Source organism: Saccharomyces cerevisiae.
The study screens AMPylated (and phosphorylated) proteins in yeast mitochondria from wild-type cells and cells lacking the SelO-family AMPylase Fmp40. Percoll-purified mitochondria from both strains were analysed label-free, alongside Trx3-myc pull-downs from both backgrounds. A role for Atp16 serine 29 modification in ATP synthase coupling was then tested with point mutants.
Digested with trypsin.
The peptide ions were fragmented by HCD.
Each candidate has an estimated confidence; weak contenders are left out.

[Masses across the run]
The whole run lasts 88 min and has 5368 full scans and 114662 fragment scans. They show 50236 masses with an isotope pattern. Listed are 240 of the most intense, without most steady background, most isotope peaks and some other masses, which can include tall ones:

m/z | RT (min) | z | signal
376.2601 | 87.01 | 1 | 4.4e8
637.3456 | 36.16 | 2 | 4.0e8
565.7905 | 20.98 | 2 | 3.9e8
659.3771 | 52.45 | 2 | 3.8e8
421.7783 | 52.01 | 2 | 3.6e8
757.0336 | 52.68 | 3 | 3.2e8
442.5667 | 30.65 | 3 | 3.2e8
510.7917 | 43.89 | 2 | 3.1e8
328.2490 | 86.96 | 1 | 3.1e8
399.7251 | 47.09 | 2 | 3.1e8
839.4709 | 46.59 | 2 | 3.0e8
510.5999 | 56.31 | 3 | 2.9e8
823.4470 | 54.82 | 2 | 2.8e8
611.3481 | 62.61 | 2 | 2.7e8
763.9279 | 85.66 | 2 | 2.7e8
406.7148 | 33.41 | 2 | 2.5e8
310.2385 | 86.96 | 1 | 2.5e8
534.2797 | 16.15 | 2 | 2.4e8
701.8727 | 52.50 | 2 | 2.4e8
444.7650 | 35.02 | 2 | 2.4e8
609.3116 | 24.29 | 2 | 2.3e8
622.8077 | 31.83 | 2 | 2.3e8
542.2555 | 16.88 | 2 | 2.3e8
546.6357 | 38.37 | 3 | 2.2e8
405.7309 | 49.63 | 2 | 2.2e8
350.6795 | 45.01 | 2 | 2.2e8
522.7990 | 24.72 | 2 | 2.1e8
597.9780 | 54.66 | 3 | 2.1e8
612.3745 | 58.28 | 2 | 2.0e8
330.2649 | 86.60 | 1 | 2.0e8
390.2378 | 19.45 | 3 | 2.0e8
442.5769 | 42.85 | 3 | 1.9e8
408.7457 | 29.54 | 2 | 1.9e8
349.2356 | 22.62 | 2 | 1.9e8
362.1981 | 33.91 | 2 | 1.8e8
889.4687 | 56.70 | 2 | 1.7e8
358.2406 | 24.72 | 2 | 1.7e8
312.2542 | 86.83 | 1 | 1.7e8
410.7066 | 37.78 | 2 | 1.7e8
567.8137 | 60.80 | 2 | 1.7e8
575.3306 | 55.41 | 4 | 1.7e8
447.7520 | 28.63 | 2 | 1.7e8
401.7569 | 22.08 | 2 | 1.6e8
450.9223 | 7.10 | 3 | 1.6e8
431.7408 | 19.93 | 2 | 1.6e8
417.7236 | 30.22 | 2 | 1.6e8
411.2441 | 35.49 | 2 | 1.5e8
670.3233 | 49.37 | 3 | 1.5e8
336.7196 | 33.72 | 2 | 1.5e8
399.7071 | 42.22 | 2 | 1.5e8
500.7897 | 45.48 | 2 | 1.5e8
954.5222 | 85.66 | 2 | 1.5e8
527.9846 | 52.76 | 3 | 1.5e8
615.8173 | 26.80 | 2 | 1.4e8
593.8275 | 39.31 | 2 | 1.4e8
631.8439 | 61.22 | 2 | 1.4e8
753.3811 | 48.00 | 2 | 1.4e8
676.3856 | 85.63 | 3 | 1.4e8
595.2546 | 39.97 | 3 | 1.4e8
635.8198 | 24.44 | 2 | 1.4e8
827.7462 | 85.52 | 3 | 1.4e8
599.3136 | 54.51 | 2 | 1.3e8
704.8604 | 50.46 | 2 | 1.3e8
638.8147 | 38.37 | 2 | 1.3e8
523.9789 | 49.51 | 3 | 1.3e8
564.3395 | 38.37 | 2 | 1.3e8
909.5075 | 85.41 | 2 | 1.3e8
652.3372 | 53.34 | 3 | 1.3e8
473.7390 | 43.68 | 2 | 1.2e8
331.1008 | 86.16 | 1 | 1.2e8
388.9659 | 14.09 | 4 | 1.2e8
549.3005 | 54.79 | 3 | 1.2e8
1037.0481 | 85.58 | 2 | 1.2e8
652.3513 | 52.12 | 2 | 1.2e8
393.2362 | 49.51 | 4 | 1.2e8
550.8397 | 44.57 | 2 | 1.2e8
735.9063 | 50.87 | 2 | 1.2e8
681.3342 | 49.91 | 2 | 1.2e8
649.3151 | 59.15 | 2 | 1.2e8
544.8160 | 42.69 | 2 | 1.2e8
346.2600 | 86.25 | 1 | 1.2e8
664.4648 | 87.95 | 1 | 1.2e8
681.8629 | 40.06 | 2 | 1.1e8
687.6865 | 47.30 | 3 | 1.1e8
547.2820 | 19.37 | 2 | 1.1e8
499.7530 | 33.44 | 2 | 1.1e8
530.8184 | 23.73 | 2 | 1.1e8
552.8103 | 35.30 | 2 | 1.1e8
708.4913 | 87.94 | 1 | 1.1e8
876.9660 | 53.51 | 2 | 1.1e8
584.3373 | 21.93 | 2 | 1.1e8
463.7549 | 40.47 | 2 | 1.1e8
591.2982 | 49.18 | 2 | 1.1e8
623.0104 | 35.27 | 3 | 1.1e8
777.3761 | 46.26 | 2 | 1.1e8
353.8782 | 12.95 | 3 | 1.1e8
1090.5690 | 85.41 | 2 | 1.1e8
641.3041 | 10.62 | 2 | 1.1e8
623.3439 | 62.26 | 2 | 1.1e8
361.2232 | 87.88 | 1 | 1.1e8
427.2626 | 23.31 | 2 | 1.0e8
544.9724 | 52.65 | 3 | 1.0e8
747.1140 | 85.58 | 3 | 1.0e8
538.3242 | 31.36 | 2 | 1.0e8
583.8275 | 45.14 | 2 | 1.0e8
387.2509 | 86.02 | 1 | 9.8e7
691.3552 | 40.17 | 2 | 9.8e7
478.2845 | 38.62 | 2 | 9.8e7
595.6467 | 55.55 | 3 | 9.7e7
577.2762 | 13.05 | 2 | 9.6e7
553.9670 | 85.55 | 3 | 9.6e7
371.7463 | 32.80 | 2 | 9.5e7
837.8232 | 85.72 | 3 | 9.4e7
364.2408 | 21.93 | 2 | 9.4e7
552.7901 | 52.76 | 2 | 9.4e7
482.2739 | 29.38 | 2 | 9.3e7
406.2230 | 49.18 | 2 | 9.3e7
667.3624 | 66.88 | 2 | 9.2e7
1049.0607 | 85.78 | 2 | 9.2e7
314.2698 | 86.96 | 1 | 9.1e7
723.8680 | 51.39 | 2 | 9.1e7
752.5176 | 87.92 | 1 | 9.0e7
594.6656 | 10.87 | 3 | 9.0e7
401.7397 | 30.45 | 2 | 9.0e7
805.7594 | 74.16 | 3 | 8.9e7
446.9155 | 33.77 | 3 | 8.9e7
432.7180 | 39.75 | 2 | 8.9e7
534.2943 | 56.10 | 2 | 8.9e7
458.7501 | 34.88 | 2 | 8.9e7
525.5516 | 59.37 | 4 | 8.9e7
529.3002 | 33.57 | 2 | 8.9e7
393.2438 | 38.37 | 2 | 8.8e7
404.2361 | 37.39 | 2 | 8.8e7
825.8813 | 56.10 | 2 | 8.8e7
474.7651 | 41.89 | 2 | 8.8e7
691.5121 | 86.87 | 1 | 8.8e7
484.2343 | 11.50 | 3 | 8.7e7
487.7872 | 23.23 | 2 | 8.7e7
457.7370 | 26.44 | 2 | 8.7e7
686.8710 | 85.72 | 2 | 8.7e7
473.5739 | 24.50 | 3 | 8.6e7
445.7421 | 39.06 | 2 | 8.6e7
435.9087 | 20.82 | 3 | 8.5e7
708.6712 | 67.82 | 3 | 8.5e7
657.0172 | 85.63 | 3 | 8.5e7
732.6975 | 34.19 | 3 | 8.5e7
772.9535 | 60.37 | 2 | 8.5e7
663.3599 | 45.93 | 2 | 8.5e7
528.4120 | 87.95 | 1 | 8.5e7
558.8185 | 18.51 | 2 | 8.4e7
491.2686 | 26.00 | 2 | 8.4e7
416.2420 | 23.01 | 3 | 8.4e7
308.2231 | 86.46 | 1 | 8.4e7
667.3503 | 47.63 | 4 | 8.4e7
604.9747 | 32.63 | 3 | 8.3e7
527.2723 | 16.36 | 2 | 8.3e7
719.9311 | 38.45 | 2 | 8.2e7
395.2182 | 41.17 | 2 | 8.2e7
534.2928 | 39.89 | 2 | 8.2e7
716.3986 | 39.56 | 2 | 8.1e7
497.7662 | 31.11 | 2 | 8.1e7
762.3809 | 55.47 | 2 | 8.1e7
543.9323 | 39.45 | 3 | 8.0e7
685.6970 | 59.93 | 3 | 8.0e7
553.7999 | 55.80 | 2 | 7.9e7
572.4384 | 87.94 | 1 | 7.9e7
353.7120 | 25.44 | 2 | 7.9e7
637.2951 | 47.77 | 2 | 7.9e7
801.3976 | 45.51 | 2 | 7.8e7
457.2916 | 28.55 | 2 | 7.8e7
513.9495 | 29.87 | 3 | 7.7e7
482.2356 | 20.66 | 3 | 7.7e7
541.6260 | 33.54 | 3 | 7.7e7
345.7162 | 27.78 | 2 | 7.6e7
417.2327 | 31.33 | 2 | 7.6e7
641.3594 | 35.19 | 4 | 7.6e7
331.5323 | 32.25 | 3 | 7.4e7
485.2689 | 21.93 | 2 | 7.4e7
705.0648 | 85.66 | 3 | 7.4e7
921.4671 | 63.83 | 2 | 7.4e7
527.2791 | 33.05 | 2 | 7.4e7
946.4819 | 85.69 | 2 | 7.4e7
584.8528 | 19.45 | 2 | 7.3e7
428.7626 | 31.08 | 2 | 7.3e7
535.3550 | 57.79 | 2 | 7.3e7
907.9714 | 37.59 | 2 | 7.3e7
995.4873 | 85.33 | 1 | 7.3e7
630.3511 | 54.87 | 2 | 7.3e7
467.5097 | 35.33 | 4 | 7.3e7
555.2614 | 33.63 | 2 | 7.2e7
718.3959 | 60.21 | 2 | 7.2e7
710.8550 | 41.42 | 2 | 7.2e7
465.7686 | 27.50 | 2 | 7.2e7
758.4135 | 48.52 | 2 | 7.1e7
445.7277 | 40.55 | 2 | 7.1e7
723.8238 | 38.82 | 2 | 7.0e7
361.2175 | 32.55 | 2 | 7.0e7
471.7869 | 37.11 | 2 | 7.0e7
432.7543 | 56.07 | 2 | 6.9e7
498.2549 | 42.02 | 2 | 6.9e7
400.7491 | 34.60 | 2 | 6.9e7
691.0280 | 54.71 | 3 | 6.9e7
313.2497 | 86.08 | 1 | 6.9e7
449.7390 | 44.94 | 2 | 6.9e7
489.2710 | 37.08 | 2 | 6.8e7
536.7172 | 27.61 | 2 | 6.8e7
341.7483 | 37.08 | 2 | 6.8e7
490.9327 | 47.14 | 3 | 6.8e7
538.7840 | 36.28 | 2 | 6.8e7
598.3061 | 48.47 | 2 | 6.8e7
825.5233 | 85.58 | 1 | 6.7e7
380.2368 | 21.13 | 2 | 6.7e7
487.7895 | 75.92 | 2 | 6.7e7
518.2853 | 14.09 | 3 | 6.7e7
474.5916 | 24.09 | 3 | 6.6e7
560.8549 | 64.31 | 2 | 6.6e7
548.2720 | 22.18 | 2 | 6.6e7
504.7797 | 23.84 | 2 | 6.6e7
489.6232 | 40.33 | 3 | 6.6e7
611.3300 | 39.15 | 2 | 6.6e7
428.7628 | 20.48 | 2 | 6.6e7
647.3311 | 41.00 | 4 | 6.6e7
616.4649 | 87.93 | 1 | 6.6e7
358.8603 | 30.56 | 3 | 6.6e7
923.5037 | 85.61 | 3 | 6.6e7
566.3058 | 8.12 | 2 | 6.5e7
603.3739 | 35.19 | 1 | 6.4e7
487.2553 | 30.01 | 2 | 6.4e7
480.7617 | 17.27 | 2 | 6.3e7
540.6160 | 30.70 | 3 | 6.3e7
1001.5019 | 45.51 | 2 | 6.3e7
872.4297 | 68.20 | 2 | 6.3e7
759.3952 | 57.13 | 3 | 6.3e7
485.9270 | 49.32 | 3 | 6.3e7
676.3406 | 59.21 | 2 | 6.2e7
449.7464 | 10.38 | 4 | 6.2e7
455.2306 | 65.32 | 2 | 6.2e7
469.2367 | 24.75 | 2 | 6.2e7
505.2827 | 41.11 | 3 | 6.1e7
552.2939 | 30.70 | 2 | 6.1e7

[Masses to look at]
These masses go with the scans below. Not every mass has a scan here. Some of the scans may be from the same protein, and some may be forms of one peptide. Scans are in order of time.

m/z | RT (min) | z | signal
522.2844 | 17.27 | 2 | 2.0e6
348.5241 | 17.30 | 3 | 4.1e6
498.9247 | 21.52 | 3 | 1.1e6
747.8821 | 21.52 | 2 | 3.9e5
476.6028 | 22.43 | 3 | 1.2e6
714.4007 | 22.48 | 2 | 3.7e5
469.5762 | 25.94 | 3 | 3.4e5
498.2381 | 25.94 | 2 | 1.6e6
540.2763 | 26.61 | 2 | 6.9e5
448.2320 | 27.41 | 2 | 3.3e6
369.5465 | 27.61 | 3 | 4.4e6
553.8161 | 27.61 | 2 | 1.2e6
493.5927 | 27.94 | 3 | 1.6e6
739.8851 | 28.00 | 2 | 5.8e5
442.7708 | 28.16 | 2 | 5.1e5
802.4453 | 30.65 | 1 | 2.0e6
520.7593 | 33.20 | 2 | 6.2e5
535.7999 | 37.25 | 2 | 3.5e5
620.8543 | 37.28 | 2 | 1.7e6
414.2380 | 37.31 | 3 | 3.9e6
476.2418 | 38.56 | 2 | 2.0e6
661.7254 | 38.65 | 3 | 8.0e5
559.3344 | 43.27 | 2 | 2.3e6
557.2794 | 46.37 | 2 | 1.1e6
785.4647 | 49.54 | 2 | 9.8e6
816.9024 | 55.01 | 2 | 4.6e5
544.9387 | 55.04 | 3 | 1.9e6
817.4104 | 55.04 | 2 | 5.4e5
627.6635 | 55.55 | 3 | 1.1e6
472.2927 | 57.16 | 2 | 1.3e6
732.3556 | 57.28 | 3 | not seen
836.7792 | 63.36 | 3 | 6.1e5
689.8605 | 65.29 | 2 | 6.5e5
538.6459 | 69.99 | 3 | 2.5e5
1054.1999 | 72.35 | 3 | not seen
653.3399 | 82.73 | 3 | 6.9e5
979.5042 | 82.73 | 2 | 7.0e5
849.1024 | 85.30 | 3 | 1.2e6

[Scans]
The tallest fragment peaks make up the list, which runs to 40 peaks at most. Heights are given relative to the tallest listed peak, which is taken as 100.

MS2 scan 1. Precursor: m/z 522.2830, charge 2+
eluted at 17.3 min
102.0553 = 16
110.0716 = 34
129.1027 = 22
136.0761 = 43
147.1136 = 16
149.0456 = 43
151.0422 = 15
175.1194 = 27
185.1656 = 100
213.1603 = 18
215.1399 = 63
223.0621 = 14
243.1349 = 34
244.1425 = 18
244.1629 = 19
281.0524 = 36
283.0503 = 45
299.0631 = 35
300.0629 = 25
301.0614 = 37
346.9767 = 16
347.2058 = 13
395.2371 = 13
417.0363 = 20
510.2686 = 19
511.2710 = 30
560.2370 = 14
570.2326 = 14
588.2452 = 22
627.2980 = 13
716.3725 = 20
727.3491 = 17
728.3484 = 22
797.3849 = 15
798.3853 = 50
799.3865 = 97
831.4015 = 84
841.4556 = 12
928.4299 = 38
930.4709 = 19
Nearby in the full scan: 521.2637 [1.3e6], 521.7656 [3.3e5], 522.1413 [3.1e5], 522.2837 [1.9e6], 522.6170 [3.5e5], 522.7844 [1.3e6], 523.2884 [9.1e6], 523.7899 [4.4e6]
Possible sequences:
1) LVDSFTHPK (secure, 99%)
Annotated peaks: 110.0716 [imm(H)] | 129.1027 [y1-18] | 147.1136 [y1] | 185.1656 [a2] | 213.1603 [b2] | 244.1629 [y2] | 716.3725 [y6] | 831.4015 [y7] | 930.4709 [y8]

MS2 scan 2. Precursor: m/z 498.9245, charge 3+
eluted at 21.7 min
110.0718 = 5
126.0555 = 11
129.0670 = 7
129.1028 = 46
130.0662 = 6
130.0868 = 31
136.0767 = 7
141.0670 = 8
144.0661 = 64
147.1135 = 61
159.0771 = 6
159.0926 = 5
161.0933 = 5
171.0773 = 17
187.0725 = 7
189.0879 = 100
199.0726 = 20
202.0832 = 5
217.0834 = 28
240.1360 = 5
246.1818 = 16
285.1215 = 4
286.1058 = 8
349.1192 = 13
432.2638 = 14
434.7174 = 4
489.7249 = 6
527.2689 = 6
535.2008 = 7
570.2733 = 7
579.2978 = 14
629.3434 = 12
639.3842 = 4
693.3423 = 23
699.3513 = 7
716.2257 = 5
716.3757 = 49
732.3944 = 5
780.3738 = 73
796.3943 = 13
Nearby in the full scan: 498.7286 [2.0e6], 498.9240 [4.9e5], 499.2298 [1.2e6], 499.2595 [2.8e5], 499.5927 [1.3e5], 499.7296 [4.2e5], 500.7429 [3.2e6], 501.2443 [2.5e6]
Possible sequences:
1) ADVGVKEPM[+15.9949]YIEK (probable, 90%)
Annotated peaks: 129.1028 [y1-18] | 130.0662 [y2-17^2] | 130.0868 [y1-17] | 136.0767 [imm(Y)] | 147.1135 [y1] | 159.0771 [a2] | 187.0725 [b2] | 527.2689 [y8^2] | 732.3944 [y6-64] | 796.3943 [y6]
Probably mixed in: DTSNM[+15.9949]WVK (2+), giving 217.0834 [b2] | 246.1818 [y2] | 432.2638 [y3] | 579.2978 [y4] | 693.3423 [y5] | 780.3738 [y6]

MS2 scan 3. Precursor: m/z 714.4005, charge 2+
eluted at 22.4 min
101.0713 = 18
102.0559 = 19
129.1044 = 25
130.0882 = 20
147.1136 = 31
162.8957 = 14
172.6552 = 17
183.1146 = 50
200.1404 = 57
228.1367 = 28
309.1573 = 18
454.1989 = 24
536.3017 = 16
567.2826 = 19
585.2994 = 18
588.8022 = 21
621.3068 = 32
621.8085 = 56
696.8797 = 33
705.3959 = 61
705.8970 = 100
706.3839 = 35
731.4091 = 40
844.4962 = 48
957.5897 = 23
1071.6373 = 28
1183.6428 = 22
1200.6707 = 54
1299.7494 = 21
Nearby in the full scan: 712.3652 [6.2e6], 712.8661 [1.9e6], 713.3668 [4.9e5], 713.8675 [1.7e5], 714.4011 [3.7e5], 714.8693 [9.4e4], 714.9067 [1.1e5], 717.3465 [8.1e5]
Possible sequences:
1) QVENLLNKENVK (secure, 99%)
Annotated peaks: 101.0713 [a1] | 102.0559 [imm(E)] | 129.1044 [y1-18] | 130.0882 [y1-17] | 147.1136 [y1] | 200.1404 [a2] | 228.1367 [b2] | 454.1989 [b4-17] | 567.2826 [b5-17] | 705.3959 [p-18^2] | 705.8970 [p-17^2] | 731.4091 [y6] | 844.4962 [y7] | 957.5897 [y8] | 1071.6373 [y9] | 1183.6428 [y10-17] | 1200.6707 [y10] | 1299.7494 [y11]

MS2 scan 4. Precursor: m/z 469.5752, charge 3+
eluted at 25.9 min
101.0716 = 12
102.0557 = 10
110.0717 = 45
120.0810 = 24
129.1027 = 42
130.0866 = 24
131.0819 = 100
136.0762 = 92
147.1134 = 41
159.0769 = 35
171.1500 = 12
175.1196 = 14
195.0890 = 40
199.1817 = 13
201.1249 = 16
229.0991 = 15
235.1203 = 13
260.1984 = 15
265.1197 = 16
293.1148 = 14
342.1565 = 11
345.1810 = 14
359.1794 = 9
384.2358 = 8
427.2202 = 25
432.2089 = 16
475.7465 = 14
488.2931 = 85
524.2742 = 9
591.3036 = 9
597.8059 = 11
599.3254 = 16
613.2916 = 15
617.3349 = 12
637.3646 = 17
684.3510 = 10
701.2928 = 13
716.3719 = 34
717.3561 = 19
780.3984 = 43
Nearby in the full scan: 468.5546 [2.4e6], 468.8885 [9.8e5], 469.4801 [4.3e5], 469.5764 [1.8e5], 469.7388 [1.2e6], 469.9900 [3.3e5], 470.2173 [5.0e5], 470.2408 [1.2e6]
Possible sequences:
1) HREFFVTEVDK (probable, 90%)
Annotated peaks: 102.0557 [imm(E)] | 110.0717 [imm(H)] | 120.0810 [imm(F)] | 129.1027 [y1-18] | 130.0866 [y1-17] | 147.1134 [y1] | 359.1794 [b5^2] | 591.3036 [y5] | 717.3561 [b5]

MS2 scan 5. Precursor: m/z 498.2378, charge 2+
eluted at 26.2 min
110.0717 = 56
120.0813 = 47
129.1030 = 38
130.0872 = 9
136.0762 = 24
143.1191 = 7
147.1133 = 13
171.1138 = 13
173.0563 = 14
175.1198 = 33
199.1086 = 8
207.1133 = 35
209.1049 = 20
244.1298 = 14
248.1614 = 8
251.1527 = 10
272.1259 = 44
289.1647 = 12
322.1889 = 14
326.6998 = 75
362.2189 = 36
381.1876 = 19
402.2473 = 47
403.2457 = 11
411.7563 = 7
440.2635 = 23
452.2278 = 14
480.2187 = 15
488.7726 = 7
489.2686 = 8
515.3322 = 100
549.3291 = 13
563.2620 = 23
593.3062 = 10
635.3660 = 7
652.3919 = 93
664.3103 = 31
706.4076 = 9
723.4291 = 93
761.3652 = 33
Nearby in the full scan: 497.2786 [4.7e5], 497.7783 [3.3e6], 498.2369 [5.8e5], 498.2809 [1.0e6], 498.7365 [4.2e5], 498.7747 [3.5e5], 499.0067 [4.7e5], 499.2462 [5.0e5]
Possible sequences:
1) SFPTAGEMR (secure, 99%)
Annotated peaks: 120.0813 [imm(F)] | 175.1198 [y1] | 207.1133 [a2] | 381.1876 [y7^2] | 563.2620 [y5] | 664.3103 [y6] | 761.3652 [y7]

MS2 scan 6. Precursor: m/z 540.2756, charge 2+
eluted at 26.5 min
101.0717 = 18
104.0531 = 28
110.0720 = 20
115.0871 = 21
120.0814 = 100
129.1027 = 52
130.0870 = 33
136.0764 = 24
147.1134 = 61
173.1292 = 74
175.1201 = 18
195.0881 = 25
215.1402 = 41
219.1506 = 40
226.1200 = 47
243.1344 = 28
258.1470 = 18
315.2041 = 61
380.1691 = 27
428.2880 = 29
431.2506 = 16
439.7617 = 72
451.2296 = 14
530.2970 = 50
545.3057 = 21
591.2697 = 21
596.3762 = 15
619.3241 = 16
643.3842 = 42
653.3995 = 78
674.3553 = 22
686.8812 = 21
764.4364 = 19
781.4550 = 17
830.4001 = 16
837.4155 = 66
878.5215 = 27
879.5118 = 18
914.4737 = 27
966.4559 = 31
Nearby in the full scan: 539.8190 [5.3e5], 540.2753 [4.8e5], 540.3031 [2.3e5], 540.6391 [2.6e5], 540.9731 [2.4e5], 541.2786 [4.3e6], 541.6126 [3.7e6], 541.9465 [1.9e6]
Possible sequences:
1) IEYEELQR (secure, 99%)
Annotated peaks: 101.0717 [imm(Q)] | 136.0764 [imm(Y)] | 175.1201 [y1] | 215.1402 [a2] | 243.1344 [b2] | 545.3057 [y4] | 674.3553 [y5] | 837.4155 [y6] | 966.4559 [y7]

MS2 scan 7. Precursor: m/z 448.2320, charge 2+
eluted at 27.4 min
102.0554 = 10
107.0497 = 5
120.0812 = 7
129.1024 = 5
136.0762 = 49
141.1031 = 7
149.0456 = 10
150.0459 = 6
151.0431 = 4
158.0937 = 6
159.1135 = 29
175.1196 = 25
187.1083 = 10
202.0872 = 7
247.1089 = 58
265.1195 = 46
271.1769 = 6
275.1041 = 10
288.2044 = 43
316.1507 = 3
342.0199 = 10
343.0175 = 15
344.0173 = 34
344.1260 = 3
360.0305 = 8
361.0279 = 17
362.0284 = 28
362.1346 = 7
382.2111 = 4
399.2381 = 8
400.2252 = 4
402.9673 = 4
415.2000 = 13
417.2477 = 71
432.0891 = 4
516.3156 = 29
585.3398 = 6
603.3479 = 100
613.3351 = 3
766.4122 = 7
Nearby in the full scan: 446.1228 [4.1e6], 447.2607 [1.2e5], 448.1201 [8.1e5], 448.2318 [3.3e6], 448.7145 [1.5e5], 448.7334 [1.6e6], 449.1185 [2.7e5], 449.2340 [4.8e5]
Possible sequences:
1) EYSVELR (secure, 99%)
Annotated peaks: 102.0554 [a1] | 136.0762 [imm(Y)] | 158.0937 [y1-17] | 159.1135 [int. SV-28] | 175.1196 [y1] | 187.1083 [int. SV] | 265.1195 [a2] | 271.1769 [y2-17] | 275.1041 [b2-18] | 288.2044 [y2] | 316.1507 [int. SVE] | 362.1346 [b3-18] | 399.2381 [y3-18] | 417.2477 [y3] | 516.3156 [y4] | 585.3398 [y5-18] | 603.3479 [y5] | 766.4122 [y6]

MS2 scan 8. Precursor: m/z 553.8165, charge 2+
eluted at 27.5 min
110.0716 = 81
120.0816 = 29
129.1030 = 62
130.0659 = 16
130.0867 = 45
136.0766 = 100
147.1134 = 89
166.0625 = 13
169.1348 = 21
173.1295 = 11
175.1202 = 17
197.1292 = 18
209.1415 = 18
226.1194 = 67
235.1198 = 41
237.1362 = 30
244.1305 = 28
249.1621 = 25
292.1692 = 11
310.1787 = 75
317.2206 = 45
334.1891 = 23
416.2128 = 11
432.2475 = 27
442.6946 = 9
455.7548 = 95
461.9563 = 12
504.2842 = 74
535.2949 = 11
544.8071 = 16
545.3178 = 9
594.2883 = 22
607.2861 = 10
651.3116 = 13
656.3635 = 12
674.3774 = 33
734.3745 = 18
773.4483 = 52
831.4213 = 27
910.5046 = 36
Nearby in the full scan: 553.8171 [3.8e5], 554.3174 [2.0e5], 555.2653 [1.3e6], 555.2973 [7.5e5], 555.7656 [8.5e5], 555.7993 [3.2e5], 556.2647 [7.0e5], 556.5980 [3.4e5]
Possible sequences:
1) VPHVEIN[+0.9840]GIK (secure, 99%)
Annotated peaks: 110.0716 [imm(H)] | 129.1030 [y1-18] | 130.0867 [y1-17] | 147.1134 [y1] | 169.1348 [a2] | 197.1292 [b2] | 209.1415 [int. HV-28] | 235.1198 [int. PH] | 237.1362 [int. HV] | 317.2206 [y3] | 334.1891 [b3] | 432.2475 [y4] | 455.7548 [y8^2] | 504.2842 [y9^2] | 544.8071 [p-18^2] | 656.3635 [y6-18] | 674.3774 [y6] | 773.4483 [y7] | 910.5046 [y8]

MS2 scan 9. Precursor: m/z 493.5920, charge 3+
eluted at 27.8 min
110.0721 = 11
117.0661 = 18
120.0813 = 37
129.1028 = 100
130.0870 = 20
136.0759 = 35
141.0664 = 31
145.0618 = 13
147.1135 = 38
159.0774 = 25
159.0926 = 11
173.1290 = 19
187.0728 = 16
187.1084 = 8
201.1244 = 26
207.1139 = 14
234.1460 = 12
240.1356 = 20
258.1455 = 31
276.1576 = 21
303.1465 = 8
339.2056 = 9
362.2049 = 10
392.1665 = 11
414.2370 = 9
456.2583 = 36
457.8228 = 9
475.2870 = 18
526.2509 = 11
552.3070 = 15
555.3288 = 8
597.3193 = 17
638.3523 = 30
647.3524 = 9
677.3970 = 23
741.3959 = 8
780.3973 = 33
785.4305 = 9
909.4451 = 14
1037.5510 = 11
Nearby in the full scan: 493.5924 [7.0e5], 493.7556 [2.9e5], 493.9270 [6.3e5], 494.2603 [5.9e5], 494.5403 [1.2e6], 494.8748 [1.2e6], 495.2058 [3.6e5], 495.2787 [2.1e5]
Against scan 2, this peptide measures about 16.00 Da lighter. Recurring here: scan 2's b2 and y1. Shifted by that mass: that scan's y6 to 780.3973.
Possible sequences:
1) ADVGVKEPMYIEK (secure, 99%)
Annotated peaks: 129.1028 [y1-18] | 130.0870 [y1-17] | 136.0759 [imm(Y)] | 147.1135 [y1] | 159.0774 [a2] | 187.0728 [b2] | 258.1455 [a3] | 276.1576 [y2] | 392.1665 [int. PMY] | 414.2370 [int. GVKE] | 552.3070 [y4] | 597.3193 [y10^2] | 780.3973 [y6] | 909.4451 [y7] | 1037.5510 [y8]

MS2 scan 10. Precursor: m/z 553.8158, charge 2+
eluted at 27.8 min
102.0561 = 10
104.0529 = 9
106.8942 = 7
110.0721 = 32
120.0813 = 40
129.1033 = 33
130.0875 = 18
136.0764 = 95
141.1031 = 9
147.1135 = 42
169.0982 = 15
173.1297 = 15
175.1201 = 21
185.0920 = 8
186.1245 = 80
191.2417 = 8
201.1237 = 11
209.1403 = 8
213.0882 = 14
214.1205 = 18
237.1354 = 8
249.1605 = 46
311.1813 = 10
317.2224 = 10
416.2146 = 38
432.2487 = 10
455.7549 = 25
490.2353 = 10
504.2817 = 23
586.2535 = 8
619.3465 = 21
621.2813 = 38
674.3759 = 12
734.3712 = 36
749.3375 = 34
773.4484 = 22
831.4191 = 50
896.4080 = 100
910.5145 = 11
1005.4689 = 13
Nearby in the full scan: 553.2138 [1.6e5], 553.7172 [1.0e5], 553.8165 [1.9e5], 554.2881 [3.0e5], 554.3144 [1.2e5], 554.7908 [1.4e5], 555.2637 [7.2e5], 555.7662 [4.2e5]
Same precursor as scan 8 and at about the same time. Shared peaks include that scan's y1, y3, y4, y6, y7, y8, y8^2 and y9^2.
Possible sequences:
1) VPHVEIN[+0.9840]GIK (secure, 98%)
Annotated peaks: 102.0561 [imm(E)] | 110.0721 [imm(H)] | 129.1033 [y1-18] | 130.0875 [y1-17] | 147.1135 [y1] | 317.2224 [y3] | 432.2487 [y4] | 455.7549 [y8^2] | 504.2817 [y9^2] | 674.3759 [y6] | 773.4484 [y7] | 910.5145 [y8]

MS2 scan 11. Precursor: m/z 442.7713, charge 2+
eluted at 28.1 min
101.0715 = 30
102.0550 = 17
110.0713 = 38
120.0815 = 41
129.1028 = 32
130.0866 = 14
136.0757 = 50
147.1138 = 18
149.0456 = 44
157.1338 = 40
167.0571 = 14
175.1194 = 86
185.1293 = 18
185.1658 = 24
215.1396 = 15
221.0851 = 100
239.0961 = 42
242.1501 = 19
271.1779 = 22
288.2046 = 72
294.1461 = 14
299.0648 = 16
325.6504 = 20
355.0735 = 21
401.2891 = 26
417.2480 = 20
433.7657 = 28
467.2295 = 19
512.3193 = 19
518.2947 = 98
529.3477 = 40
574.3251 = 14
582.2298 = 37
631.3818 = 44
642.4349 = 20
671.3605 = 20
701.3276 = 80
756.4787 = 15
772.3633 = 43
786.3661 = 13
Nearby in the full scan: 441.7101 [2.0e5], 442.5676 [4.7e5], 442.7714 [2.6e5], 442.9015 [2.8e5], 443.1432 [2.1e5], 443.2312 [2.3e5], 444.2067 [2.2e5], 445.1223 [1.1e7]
Possible sequences:
1) QNLQIIR (secure, 99%)
Annotated peaks: 101.0715 [a1] | 175.1194 [y1] | 271.1779 [y2-17] | 288.2046 [y2] | 401.2891 [y3] | 433.7657 [p-18^2] | 467.2295 [b4-17] | 512.3193 [y4-17] | 529.3477 [y4] | 642.4349 [y5] | 756.4787 [y6]

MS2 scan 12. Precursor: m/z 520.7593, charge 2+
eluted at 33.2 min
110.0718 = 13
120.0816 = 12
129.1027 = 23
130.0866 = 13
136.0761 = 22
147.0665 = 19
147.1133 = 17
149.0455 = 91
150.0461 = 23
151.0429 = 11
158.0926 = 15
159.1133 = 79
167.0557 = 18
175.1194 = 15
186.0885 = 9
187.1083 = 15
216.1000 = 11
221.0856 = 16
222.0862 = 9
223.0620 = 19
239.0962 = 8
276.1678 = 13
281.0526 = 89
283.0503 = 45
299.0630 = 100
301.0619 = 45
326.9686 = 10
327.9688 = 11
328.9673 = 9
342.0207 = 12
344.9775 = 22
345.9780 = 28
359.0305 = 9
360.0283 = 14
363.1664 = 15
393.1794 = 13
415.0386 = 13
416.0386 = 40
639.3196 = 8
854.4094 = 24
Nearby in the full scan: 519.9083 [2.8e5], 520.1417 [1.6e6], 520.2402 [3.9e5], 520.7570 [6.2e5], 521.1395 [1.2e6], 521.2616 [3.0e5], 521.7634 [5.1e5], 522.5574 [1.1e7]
Possible sequences:
1) SVSQFVMDK (secure, 99%)
Annotated peaks: 120.0816 [imm(F)] | 129.1027 [y1-18] | 130.0866 [y1-17] | 147.1133 [y1] | 159.1133 [a2] | 187.1083 [b2] | 393.1794 [y3] | 639.3196 [y5] | 854.4094 [y7]

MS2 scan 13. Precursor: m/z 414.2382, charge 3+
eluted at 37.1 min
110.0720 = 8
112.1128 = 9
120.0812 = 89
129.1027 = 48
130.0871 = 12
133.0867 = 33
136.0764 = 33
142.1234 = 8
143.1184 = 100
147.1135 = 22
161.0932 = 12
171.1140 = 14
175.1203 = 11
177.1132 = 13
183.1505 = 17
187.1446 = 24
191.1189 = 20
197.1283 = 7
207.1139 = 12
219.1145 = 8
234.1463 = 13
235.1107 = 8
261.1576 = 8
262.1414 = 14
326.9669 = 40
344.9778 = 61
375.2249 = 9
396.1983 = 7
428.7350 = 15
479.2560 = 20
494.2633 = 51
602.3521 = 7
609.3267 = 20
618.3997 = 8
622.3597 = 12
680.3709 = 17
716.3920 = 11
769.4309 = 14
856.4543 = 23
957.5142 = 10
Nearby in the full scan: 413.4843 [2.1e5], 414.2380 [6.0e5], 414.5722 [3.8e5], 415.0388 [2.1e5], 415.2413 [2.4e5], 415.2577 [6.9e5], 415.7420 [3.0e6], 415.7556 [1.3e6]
Possible sequences:
1) GLITSFKPYSK (secure, 99%)
Annotated peaks: 120.0812 [imm(F)] | 129.1027 [y1-18] | 130.0871 [y1-17] | 136.0764 [imm(Y)] | 143.1184 [a2] | 147.1135 [y1] | 171.1140 [b2] | 207.1139 [int. SF-28] | 234.1463 [y2] | 235.1107 [int. SF] | 428.7350 [y7^2] | 479.2560 [y8^2] | 494.2633 [y4] | 622.3597 [y5] | 769.4309 [y6] | 856.4543 [y7] | 957.5142 [y8]

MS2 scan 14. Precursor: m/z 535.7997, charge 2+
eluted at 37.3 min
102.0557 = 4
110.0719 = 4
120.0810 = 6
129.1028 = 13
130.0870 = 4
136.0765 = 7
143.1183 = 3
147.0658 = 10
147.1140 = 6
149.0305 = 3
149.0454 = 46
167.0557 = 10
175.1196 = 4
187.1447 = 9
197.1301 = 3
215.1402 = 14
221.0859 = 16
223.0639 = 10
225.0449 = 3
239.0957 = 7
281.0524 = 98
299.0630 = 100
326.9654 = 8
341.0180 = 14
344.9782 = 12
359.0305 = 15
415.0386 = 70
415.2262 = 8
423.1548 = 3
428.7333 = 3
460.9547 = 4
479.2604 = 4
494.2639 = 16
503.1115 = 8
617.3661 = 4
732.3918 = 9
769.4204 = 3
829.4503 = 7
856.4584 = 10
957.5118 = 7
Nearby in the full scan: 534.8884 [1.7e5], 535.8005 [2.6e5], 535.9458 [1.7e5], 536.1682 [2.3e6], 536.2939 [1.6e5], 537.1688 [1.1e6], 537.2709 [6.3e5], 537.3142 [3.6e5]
Compared with scan 13, this peptide measures about 170.11 Da lighter. Shared peaks include that scan's y1, y4, y6, y7, y7^2, y8 and y8^2.
Possible sequences:
1) ITSFKPYSK (probable, 90%)
Annotated peaks: 120.0810 [imm(F)] | 129.1028 [y1-18] | 130.0870 [y1-17] | 136.0765 [imm(Y)] | 147.1140 [y1] | 187.1447 [a2] | 197.1301 [b2-18] | 215.1402 [b2] | 428.7333 [y7^2] | 479.2604 [y8^2] | 494.2639 [y4] | 769.4204 [y6] | 856.4584 [y7] | 957.5118 [y8]

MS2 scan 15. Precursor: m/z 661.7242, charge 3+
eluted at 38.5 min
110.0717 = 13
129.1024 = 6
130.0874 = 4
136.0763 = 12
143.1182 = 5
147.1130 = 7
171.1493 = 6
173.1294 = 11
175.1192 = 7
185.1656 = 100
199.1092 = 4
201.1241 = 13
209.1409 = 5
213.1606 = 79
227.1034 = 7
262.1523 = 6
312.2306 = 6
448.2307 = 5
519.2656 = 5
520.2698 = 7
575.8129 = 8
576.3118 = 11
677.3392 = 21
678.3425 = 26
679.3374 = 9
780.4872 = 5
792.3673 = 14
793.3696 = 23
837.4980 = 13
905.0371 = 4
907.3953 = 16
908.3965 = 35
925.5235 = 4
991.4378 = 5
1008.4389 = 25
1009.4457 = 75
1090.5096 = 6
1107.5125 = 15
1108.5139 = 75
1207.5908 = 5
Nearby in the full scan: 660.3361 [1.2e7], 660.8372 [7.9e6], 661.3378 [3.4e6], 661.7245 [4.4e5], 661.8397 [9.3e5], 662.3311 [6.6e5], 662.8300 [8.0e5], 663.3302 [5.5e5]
Possible sequences:
1) VNRPIQLRPITLSANYK (uncertain, 60%)
2) anything else (uncertain, 40%)
Annotated peaks: 129.1024 [y1-18] | 130.0874 [y1-17] | 136.0763 [imm(Y)] | 147.1130 [y1] | 678.3425 [y6-17] | 780.4872 [b14^2] | 837.4980 [b15^2]
Probably mixed in: LVVTDDGTAWSR (2+), giving 175.1192 [y1] | 213.1606 [b2] | 262.1523 [y2] | 312.2306 [b3] | 448.2307 [y3] | 519.2656 [y4] | 677.3392 [y6] | 792.3673 [y7] | 907.3953 [y8] | 1008.4389 [y9] | 1107.5125 [y10]

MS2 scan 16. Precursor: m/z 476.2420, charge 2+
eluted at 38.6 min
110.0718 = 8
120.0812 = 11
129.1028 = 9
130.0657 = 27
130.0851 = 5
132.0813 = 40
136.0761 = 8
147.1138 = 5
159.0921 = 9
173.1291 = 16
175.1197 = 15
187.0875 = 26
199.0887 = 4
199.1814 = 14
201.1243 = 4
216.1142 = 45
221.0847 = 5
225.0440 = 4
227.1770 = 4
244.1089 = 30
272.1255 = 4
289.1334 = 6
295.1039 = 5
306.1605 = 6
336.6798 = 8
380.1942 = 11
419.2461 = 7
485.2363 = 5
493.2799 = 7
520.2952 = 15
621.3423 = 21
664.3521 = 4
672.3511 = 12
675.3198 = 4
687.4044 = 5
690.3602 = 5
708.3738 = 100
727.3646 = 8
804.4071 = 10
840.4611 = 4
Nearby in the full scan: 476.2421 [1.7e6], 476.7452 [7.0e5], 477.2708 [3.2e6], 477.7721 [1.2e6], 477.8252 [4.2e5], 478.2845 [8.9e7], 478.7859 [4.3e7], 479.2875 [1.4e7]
Possible sequences:
1) GWSTTIMR (secure, 99%)
Annotated peaks: 159.0921 [imm(W)] | 175.1197 [y1] | 216.1142 [a2] | 244.1089 [b2] | 289.1334 [y2-17] | 306.1605 [y2] | 419.2461 [y3] | 520.2952 [y4] | 621.3423 [y5] | 690.3602 [y6-18] | 708.3738 [y6]

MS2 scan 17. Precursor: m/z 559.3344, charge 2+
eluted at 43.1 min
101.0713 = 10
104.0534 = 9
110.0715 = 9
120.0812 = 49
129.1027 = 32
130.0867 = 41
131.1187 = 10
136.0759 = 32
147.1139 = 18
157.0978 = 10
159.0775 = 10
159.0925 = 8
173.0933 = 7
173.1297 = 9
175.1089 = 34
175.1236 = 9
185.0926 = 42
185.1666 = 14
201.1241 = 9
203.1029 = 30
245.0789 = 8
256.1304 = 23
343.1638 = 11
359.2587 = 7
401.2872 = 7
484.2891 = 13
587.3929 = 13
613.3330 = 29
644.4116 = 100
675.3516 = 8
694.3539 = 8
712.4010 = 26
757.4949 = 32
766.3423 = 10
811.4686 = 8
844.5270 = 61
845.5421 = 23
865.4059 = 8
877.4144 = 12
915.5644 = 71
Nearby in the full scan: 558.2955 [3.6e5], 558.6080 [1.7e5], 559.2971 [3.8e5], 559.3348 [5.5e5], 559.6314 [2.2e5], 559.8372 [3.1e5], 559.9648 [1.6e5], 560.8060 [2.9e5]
Possible sequences:
1) TTASLGSVIIR (secure, 99%)
Annotated peaks: 159.0775 [int. AS] | 173.0933 [int. TA] | 173.1297 [int. SL-28] | 175.1089 [a2] | 185.0926 [b2-18] | 201.1241 [int. SL] | 203.1029 [b2] | 256.1304 [b3-18] | 343.1638 [b4-18] | 401.2872 [y3] | 587.3929 [y5] | 644.4116 [y6] | 757.4949 [y7] | 844.5270 [y8] | 915.5644 [y9]

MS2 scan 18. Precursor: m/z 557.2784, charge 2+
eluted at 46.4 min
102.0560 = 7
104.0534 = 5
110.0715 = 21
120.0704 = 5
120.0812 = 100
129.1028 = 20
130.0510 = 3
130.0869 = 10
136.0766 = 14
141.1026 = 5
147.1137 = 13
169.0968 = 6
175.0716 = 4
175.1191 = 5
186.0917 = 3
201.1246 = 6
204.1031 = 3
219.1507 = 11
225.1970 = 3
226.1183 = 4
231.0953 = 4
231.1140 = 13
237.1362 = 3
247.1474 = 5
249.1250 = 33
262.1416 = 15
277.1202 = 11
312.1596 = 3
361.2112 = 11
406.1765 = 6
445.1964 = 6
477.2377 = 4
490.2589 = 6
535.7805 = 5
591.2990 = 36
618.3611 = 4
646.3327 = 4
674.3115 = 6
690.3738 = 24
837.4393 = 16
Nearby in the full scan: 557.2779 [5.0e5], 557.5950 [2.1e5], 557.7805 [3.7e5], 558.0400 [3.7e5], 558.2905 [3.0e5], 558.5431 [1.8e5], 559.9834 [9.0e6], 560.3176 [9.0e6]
Possible sequences:
1) EFFVTEVDK (secure, 99%)
Annotated peaks: 102.0560 [a1] | 120.0812 [imm(F)] | 129.1028 [y1-18] | 130.0869 [y1-17] | 147.1137 [y1] | 201.1246 [int. VT] | 219.1507 [int. FV-28] | 247.1474 [int. FV] | 249.1250 [a2] | 262.1416 [y2] | 277.1202 [b2] | 361.2112 [y3] | 406.1765 [b3-18] | 445.1964 [int. TEVD] | 477.2377 [int. FVTE] | 490.2589 [y4] | 591.2990 [y5] | 690.3738 [y6] | 837.4393 [y7]

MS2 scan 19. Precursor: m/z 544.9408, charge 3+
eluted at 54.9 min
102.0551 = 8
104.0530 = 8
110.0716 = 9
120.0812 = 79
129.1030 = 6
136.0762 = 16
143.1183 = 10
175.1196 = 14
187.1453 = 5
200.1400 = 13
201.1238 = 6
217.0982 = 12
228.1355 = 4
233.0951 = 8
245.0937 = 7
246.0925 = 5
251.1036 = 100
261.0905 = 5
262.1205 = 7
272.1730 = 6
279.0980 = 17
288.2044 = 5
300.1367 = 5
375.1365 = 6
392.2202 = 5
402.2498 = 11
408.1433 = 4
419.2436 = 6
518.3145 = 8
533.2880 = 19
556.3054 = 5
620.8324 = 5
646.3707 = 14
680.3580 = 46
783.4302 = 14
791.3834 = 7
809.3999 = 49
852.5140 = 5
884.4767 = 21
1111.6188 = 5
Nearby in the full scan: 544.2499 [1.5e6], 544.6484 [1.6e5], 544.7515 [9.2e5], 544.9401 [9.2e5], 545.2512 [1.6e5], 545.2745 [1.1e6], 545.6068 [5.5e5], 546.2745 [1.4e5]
Possible sequences:
1) FNMENITHQVFPR (secure, 99%)
Annotated peaks: 102.0551 [imm(E)] | 104.0530 [imm(M)] | 110.0716 [imm(H)] | 120.0812 [imm(F)] | 175.1196 [y1] | 245.0937 [b2-17] | 262.1205 [b2] | 272.1730 [y2] | 375.1365 [int. NME] | 392.2202 [y6^2] | 419.2436 [y3] | 518.3145 [y4] | 556.3054 [y9^2] | 620.8324 [y10^2] | 646.3707 [y5] | 783.4302 [y6] | 884.4767 [y7] | 1111.6188 [y9]
Probably mixed in: DYEFMNIR (2+), giving 279.0980 [b2] | 288.2044 [y2] | 402.2498 [y3] | 408.1433 [b3] | 533.2880 [y4] | 680.3580 [y5] | 809.3999 [y6]

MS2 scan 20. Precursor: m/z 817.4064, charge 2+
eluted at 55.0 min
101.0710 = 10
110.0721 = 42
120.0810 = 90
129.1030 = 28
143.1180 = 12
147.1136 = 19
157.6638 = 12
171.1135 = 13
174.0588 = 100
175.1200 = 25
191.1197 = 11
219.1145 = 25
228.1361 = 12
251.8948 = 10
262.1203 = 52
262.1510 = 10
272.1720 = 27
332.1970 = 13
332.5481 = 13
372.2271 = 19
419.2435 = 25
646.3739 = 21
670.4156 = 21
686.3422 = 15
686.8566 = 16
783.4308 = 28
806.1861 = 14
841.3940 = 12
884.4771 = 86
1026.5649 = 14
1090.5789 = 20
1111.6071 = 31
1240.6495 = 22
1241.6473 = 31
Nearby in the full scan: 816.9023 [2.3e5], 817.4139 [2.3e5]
Possible sequences:
1) FNMENITHQVFPR via the M+1 peak (secure, 99%)
Annotated peaks: 101.0710 [imm(Q)] | 110.0721 [imm(H)] | 120.0810 [imm(F)] | 175.1200 [y1] | 228.1361 [int. NI] | 262.1203 [b2] | 272.1720 [y2] | 419.2435 [y3] | 646.3739 [y5] | 783.4308 [y6] | 884.4771 [y7] | 1111.6071 [y9] | 1240.6495 [y10] | 1241.6473 [y10 isotope]

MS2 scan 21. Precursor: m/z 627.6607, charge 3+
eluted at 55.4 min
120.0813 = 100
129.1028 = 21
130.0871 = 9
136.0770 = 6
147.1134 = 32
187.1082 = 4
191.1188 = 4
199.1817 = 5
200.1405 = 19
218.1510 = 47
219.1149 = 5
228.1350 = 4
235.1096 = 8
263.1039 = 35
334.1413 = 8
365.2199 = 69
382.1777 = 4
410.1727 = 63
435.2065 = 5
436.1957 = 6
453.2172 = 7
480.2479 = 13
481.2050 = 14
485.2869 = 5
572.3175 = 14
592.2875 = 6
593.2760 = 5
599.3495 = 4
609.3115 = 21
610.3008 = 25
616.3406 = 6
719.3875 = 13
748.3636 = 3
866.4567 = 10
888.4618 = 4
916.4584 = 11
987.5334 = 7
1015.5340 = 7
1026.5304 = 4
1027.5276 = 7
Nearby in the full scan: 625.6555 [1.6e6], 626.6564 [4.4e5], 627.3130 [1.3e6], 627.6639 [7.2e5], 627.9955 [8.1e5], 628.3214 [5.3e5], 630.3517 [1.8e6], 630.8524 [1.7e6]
Possible sequences:
1) IYREEGPAVFFSGVGPR (probable, 90%)
Annotated peaks: 120.0813 [imm(F)] | 136.0770 [imm(Y)] | 382.1777 [int. FFS] | 485.2869 [y5] | 572.3175 [y6] | 719.3875 [y7] | 748.3636 [b6] | 866.4567 [y8] | 888.4618 [a8] | 916.4584 [b8] | 987.5334 [a9] | 1015.5340 [b9]

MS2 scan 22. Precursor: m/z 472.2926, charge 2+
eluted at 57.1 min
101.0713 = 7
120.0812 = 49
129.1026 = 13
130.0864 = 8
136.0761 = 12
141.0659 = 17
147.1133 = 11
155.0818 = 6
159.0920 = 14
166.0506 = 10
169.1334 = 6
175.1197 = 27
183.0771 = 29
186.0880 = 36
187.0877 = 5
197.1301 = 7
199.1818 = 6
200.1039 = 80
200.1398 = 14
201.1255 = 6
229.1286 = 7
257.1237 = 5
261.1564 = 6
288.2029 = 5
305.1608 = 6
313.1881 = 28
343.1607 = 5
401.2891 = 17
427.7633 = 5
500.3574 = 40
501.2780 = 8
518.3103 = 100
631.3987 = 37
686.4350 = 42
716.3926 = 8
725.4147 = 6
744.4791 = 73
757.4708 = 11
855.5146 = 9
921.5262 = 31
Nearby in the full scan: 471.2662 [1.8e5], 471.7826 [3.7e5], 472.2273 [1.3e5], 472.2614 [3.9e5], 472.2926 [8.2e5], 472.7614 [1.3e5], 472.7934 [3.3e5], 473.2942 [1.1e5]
Possible sequences:
1) AQLLPVFR (secure, 99%)
Annotated peaks: 101.0713 [imm(Q)] | 120.0812 [imm(F)] | 169.1334 [int. PV-28] | 175.1197 [y1] | 183.0771 [b2-17] | 197.1301 [int. PV] | 200.1039 [b2] | 305.1608 [y2-17] | 313.1881 [b3] | 518.3103 [y4] | 631.3987 [y5] | 744.4791 [y6] | 855.5146 [y7-17]

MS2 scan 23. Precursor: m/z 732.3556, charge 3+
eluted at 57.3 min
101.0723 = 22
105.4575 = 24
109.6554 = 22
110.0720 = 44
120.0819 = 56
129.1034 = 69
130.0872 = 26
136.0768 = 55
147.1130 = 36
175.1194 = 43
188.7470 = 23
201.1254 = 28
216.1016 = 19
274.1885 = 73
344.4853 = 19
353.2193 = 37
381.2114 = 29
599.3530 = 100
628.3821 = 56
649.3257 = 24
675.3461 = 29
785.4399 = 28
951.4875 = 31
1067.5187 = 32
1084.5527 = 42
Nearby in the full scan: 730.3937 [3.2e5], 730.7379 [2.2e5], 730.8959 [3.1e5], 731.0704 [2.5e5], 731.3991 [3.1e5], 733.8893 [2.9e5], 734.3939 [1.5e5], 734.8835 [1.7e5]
Possible sequences: unassigned

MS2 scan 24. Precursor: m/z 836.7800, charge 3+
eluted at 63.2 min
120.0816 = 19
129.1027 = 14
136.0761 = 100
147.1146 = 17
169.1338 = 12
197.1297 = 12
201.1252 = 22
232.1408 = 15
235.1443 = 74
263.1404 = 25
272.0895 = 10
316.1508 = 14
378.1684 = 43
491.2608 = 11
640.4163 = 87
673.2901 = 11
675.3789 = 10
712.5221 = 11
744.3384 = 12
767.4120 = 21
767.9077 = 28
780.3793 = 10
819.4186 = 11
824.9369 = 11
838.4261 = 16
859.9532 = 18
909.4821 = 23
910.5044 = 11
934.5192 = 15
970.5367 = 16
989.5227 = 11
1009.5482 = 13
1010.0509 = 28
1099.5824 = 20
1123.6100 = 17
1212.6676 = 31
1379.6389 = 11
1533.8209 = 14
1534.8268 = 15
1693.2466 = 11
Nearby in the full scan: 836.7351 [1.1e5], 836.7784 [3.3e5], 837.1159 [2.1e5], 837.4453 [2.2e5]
Possible sequences: none found

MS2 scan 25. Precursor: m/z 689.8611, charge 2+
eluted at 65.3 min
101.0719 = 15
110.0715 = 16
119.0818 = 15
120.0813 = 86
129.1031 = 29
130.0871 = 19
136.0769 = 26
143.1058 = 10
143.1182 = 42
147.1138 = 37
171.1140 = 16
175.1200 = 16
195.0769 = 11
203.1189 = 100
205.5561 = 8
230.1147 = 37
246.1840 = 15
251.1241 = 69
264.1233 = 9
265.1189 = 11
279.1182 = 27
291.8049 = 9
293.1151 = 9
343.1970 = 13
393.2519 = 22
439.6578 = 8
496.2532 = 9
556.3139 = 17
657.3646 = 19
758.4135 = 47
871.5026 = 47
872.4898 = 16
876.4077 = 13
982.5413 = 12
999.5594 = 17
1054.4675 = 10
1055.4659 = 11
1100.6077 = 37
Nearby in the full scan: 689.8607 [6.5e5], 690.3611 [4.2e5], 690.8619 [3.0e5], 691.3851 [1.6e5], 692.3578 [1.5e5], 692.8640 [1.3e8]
Possible sequences:
1) FMTQITTYFVK (secure, 99%)
Annotated peaks: 101.0719 [imm(Q)] | 120.0813 [imm(F)] | 129.1031 [y1-18] | 130.0871 [y1-17] | 136.0769 [imm(Y)] | 147.1138 [y1] | 230.1147 [int. TQ] | 246.1840 [y2] | 251.1241 [a2] | 265.1189 [int. TY] | 279.1182 [b2] | 343.1970 [int. TQI] | 393.2519 [y3] | 556.3139 [y4] | 657.3646 [y5] | 758.4135 [y6] | 871.5026 [y7] | 999.5594 [y8] | 1100.6077 [y9]

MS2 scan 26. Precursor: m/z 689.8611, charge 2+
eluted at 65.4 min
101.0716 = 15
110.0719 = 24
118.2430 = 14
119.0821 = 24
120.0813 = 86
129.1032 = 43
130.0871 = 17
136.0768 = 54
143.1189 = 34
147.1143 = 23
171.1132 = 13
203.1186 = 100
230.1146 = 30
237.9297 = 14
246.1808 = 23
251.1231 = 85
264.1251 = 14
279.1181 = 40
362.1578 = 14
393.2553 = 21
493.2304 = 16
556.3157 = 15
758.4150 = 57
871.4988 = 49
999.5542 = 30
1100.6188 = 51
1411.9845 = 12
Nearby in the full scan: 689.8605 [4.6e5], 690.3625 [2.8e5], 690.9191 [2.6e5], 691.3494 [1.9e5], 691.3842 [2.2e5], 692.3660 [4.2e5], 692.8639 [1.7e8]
Same precursor as scan 25 and at about the same time. The peaks in common include that scan's y1, y2, y3, y4, y6, y7, y8 and y9.
Possible sequences:
1) FMTQITTYFVK (secure, 99%)
Annotated peaks: 101.0716 [imm(Q)] | 120.0813 [imm(F)] | 129.1032 [y1-18] | 130.0871 [y1-17] | 136.0768 [imm(Y)] | 147.1143 [y1] | 230.1146 [int. TQ] | 246.1808 [y2] | 251.1231 [a2] | 279.1181 [b2] | 362.1578 [b3-18] | 393.2553 [y3] | 556.3157 [y4] | 758.4150 [y6] | 871.4988 [y7] | 999.5542 [y8] | 1100.6188 [y9]

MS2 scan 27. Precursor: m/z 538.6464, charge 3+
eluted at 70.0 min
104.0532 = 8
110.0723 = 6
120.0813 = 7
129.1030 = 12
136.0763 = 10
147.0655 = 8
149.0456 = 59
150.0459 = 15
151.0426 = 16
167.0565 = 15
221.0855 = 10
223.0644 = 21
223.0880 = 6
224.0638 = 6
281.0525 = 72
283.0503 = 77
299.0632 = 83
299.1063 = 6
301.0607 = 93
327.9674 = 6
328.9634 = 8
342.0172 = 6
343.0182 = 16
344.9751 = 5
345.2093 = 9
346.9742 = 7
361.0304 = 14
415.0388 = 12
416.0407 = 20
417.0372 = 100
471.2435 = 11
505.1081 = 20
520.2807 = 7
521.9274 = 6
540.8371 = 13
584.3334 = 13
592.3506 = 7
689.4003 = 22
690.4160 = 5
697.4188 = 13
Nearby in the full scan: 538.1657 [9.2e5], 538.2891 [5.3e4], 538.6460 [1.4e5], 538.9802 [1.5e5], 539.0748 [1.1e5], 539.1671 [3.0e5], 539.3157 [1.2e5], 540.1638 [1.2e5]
Possible sequences:
1) RWQILIDPGLGFAK (probable, 90%)
Annotated peaks: 120.0813 [imm(F)] | 129.1030 [y1-18] | 345.2093 [y7^2] | 471.2435 [b3] | 584.3334 [b4] | 592.3506 [y6] | 689.4003 [y7] | 697.4188 [b5]

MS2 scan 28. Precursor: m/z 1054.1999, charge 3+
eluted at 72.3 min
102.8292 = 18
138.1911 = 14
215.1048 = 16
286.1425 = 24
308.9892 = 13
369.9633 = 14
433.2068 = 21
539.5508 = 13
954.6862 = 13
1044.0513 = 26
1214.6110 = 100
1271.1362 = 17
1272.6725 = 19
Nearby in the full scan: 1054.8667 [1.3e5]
Possible sequences:
1) DVAFWLPEDKPDIHQVHENDLMEIIR via the M+1 peak (uncertain, 60%)
2) anything else (uncertain, 40%)
Annotated peaks: 215.1048 [b2] | 286.1425 [b3] | 433.2068 [b4] | 1044.0513 [y17^2] | 1214.6110 [y20^2]

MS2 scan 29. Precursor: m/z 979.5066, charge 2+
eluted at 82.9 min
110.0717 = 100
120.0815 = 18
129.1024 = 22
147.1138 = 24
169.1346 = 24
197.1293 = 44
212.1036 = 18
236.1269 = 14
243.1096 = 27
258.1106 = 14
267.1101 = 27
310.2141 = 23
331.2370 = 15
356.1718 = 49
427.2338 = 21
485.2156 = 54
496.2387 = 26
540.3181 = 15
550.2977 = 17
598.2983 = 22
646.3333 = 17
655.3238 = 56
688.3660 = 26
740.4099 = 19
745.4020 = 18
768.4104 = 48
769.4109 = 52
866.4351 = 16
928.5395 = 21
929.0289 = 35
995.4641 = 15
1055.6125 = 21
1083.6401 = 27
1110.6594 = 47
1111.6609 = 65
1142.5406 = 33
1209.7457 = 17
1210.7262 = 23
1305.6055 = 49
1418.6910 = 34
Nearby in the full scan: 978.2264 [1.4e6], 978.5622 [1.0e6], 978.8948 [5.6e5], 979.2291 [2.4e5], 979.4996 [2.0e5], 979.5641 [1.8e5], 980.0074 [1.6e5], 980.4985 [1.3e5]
Possible sequences:
1) LANQLLYFEQEIYGEK (secure, 99%)
Annotated peaks: 120.0815 [imm(F)] | 129.1024 [y1-18] | 147.1138 [y1] | 427.2338 [b4] | 496.2387 [y4] | 540.3181 [b5] | 866.4351 [y7] | 995.4641 [y8] | 1142.5406 [y9] | 1305.6055 [y10] | 1418.6910 [y11]

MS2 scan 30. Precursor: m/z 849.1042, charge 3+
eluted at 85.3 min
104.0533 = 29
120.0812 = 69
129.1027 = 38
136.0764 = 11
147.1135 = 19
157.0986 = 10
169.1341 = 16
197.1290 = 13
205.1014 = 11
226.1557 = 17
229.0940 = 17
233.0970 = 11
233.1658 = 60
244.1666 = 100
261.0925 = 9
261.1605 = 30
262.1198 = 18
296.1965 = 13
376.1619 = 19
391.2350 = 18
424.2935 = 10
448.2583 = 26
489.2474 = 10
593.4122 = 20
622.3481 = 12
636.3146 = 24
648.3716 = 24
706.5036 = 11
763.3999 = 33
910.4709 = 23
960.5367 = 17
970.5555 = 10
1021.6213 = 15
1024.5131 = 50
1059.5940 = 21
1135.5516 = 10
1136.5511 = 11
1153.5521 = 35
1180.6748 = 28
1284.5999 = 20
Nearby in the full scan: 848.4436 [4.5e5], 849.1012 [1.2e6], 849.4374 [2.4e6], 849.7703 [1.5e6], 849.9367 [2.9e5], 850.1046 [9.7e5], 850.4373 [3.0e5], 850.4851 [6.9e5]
Possible sequences:
1) IFNNFKPVVTTMENFDSLGFPK (secure, 99%)
Annotated peaks: 104.0533 [imm(M)] | 120.0812 [imm(F)] | 129.1027 [y1-18] | 147.1135 [y1] | 169.1341 [int. PV-28] | 197.1290 [int. PV] | 205.1014 [int. TM-28] | 226.1557 [y2-18] | 229.0940 [int. NN] | 233.0970 [int. TM] | 233.1658 [a2] | 244.1666 [y2] | 261.0925 [int. ME] | 261.1605 [b2] | 262.1198 [int. FN] | 296.1965 [int. PVV] | 376.1619 [int. FNN] | 391.2350 [y3] | 424.2935 [int. KPVV] | 448.2583 [y4] | 489.2474 [b4] | 622.3481 [b11-18^2] | 636.3146 [b5] | 648.3716 [y6] | 763.3999 [y7] | 910.4709 [y8] | 960.5367 [b8] | 1024.5131 [y9] | 1059.5940 [b9] | 1135.5516 [y10-18] | 1136.5511 [y10-18 isotope] | 1153.5521 [y10] | 1284.5999 [y11]

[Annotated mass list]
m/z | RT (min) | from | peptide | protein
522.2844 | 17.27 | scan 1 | LVDSFTHPK | MSF1
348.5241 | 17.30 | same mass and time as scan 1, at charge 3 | LVDSFTHPK | MSF1
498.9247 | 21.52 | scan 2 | ADVGVKEPM[+15.9949]YIEK | MSF1
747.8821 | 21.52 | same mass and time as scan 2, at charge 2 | ADVGVKEPM[+15.9949]YIEK | MSF1
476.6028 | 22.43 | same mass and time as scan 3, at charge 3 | QVENLLNKENVK | MSF1
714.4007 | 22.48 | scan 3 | QVENLLNKENVK | MSF1
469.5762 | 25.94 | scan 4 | HREFFVTEVDK | CBP2
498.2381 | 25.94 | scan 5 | SFPTAGEMR | PET8
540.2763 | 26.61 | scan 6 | IEYEELQR | FOL1
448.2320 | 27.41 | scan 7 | EYSVELR | MSF1
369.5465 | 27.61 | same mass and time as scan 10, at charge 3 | VPHVEIN[+0.9840]GIK | MSF1
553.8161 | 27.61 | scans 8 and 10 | VPHVEIN[+0.9840]GIK | MSF1
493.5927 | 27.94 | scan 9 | ADVGVKEPMYIEK | MSF1
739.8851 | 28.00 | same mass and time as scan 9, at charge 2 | ADVGVKEPMYIEK | MSF1
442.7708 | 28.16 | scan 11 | QNLQIIR | FOL1
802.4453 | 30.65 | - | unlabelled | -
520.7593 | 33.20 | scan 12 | SVSQFVMDK | FOL1
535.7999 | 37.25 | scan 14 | ITSFKPYSK | MSF1
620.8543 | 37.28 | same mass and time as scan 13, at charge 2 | GLITSFKPYSK | MSF1
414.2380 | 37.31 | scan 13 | GLITSFKPYSK | MSF1
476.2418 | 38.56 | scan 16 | GWSTTIMR | PET8
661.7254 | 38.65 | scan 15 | VNRPIQLRPITLSANYK (uncertain) | CBP2, if the peptide is right
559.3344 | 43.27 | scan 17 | TTASLGSVIIR | PET8
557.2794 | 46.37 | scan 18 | EFFVTEVDK | CBP2
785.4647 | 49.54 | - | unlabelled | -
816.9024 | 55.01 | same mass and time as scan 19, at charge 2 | FNMENITHQVFPR | CBP2
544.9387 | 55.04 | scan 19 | FNMENITHQVFPR | CBP2
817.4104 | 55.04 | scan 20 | FNMENITHQVFPR via the M+1 peak | CBP2
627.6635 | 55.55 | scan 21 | IYREEGPAVFFSGVGPR | PET8
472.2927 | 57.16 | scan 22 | AQLLPVFR | YKL187C
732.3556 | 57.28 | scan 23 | unlabelled | -
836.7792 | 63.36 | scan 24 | unlabelled | -
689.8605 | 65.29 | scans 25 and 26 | FMTQITTYFVK | CBP2
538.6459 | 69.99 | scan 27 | RWQILIDPGLGFAK | FOL1
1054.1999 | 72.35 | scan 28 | DVAFWLPEDKPDIHQVHENDLMEIIR via the M+1 peak (uncertain) | MSF1, if the peptide is right
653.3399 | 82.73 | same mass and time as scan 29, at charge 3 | LANQLLYFEQEIYGEK | CBP2
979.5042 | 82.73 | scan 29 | LANQLLYFEQEIYGEK | CBP2
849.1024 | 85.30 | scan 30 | IFNNFKPVVTTMENFDSLGFPK | MSF1

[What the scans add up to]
- Scans 1, 2, 3, 7, 8, 9, 10, 13, 14 and 30: 8 peptides of Phenylalanine--tRNA ligase, mitochondrial (MSF1, P08425). These scans cover residues 22-31, 81-102, 181-193, 200-211, 363-373, 417-425 and 463-469 of its 469 residues. Scan 28 may belong here too.
- Scans 4, 18, 19, 20, 25, 26 and 29: 5 peptides of Cytochrome B pre-mRNA-processing protein 2 (CBP2, P03874). These scans cover residues 25-37, 221-231, 506-521 and 560-570 of its 630 residues. Scan 15 may belong here too.
- Scans 5, 16, 17 and 21: 4 peptides of Putative mitochondrial carrier protein PET8 (PET8, P38921). These scans cover residues 153-160, 223-250 and 275-283 of its 284 residues.
- Scans 6, 11, 12 and 27: 4 peptides of Folic acid synthesis protein FOL1 (FOL1, P53848). These scans cover residues 99-107, 373-380, 709-722 and 726-732 of its 824 residues.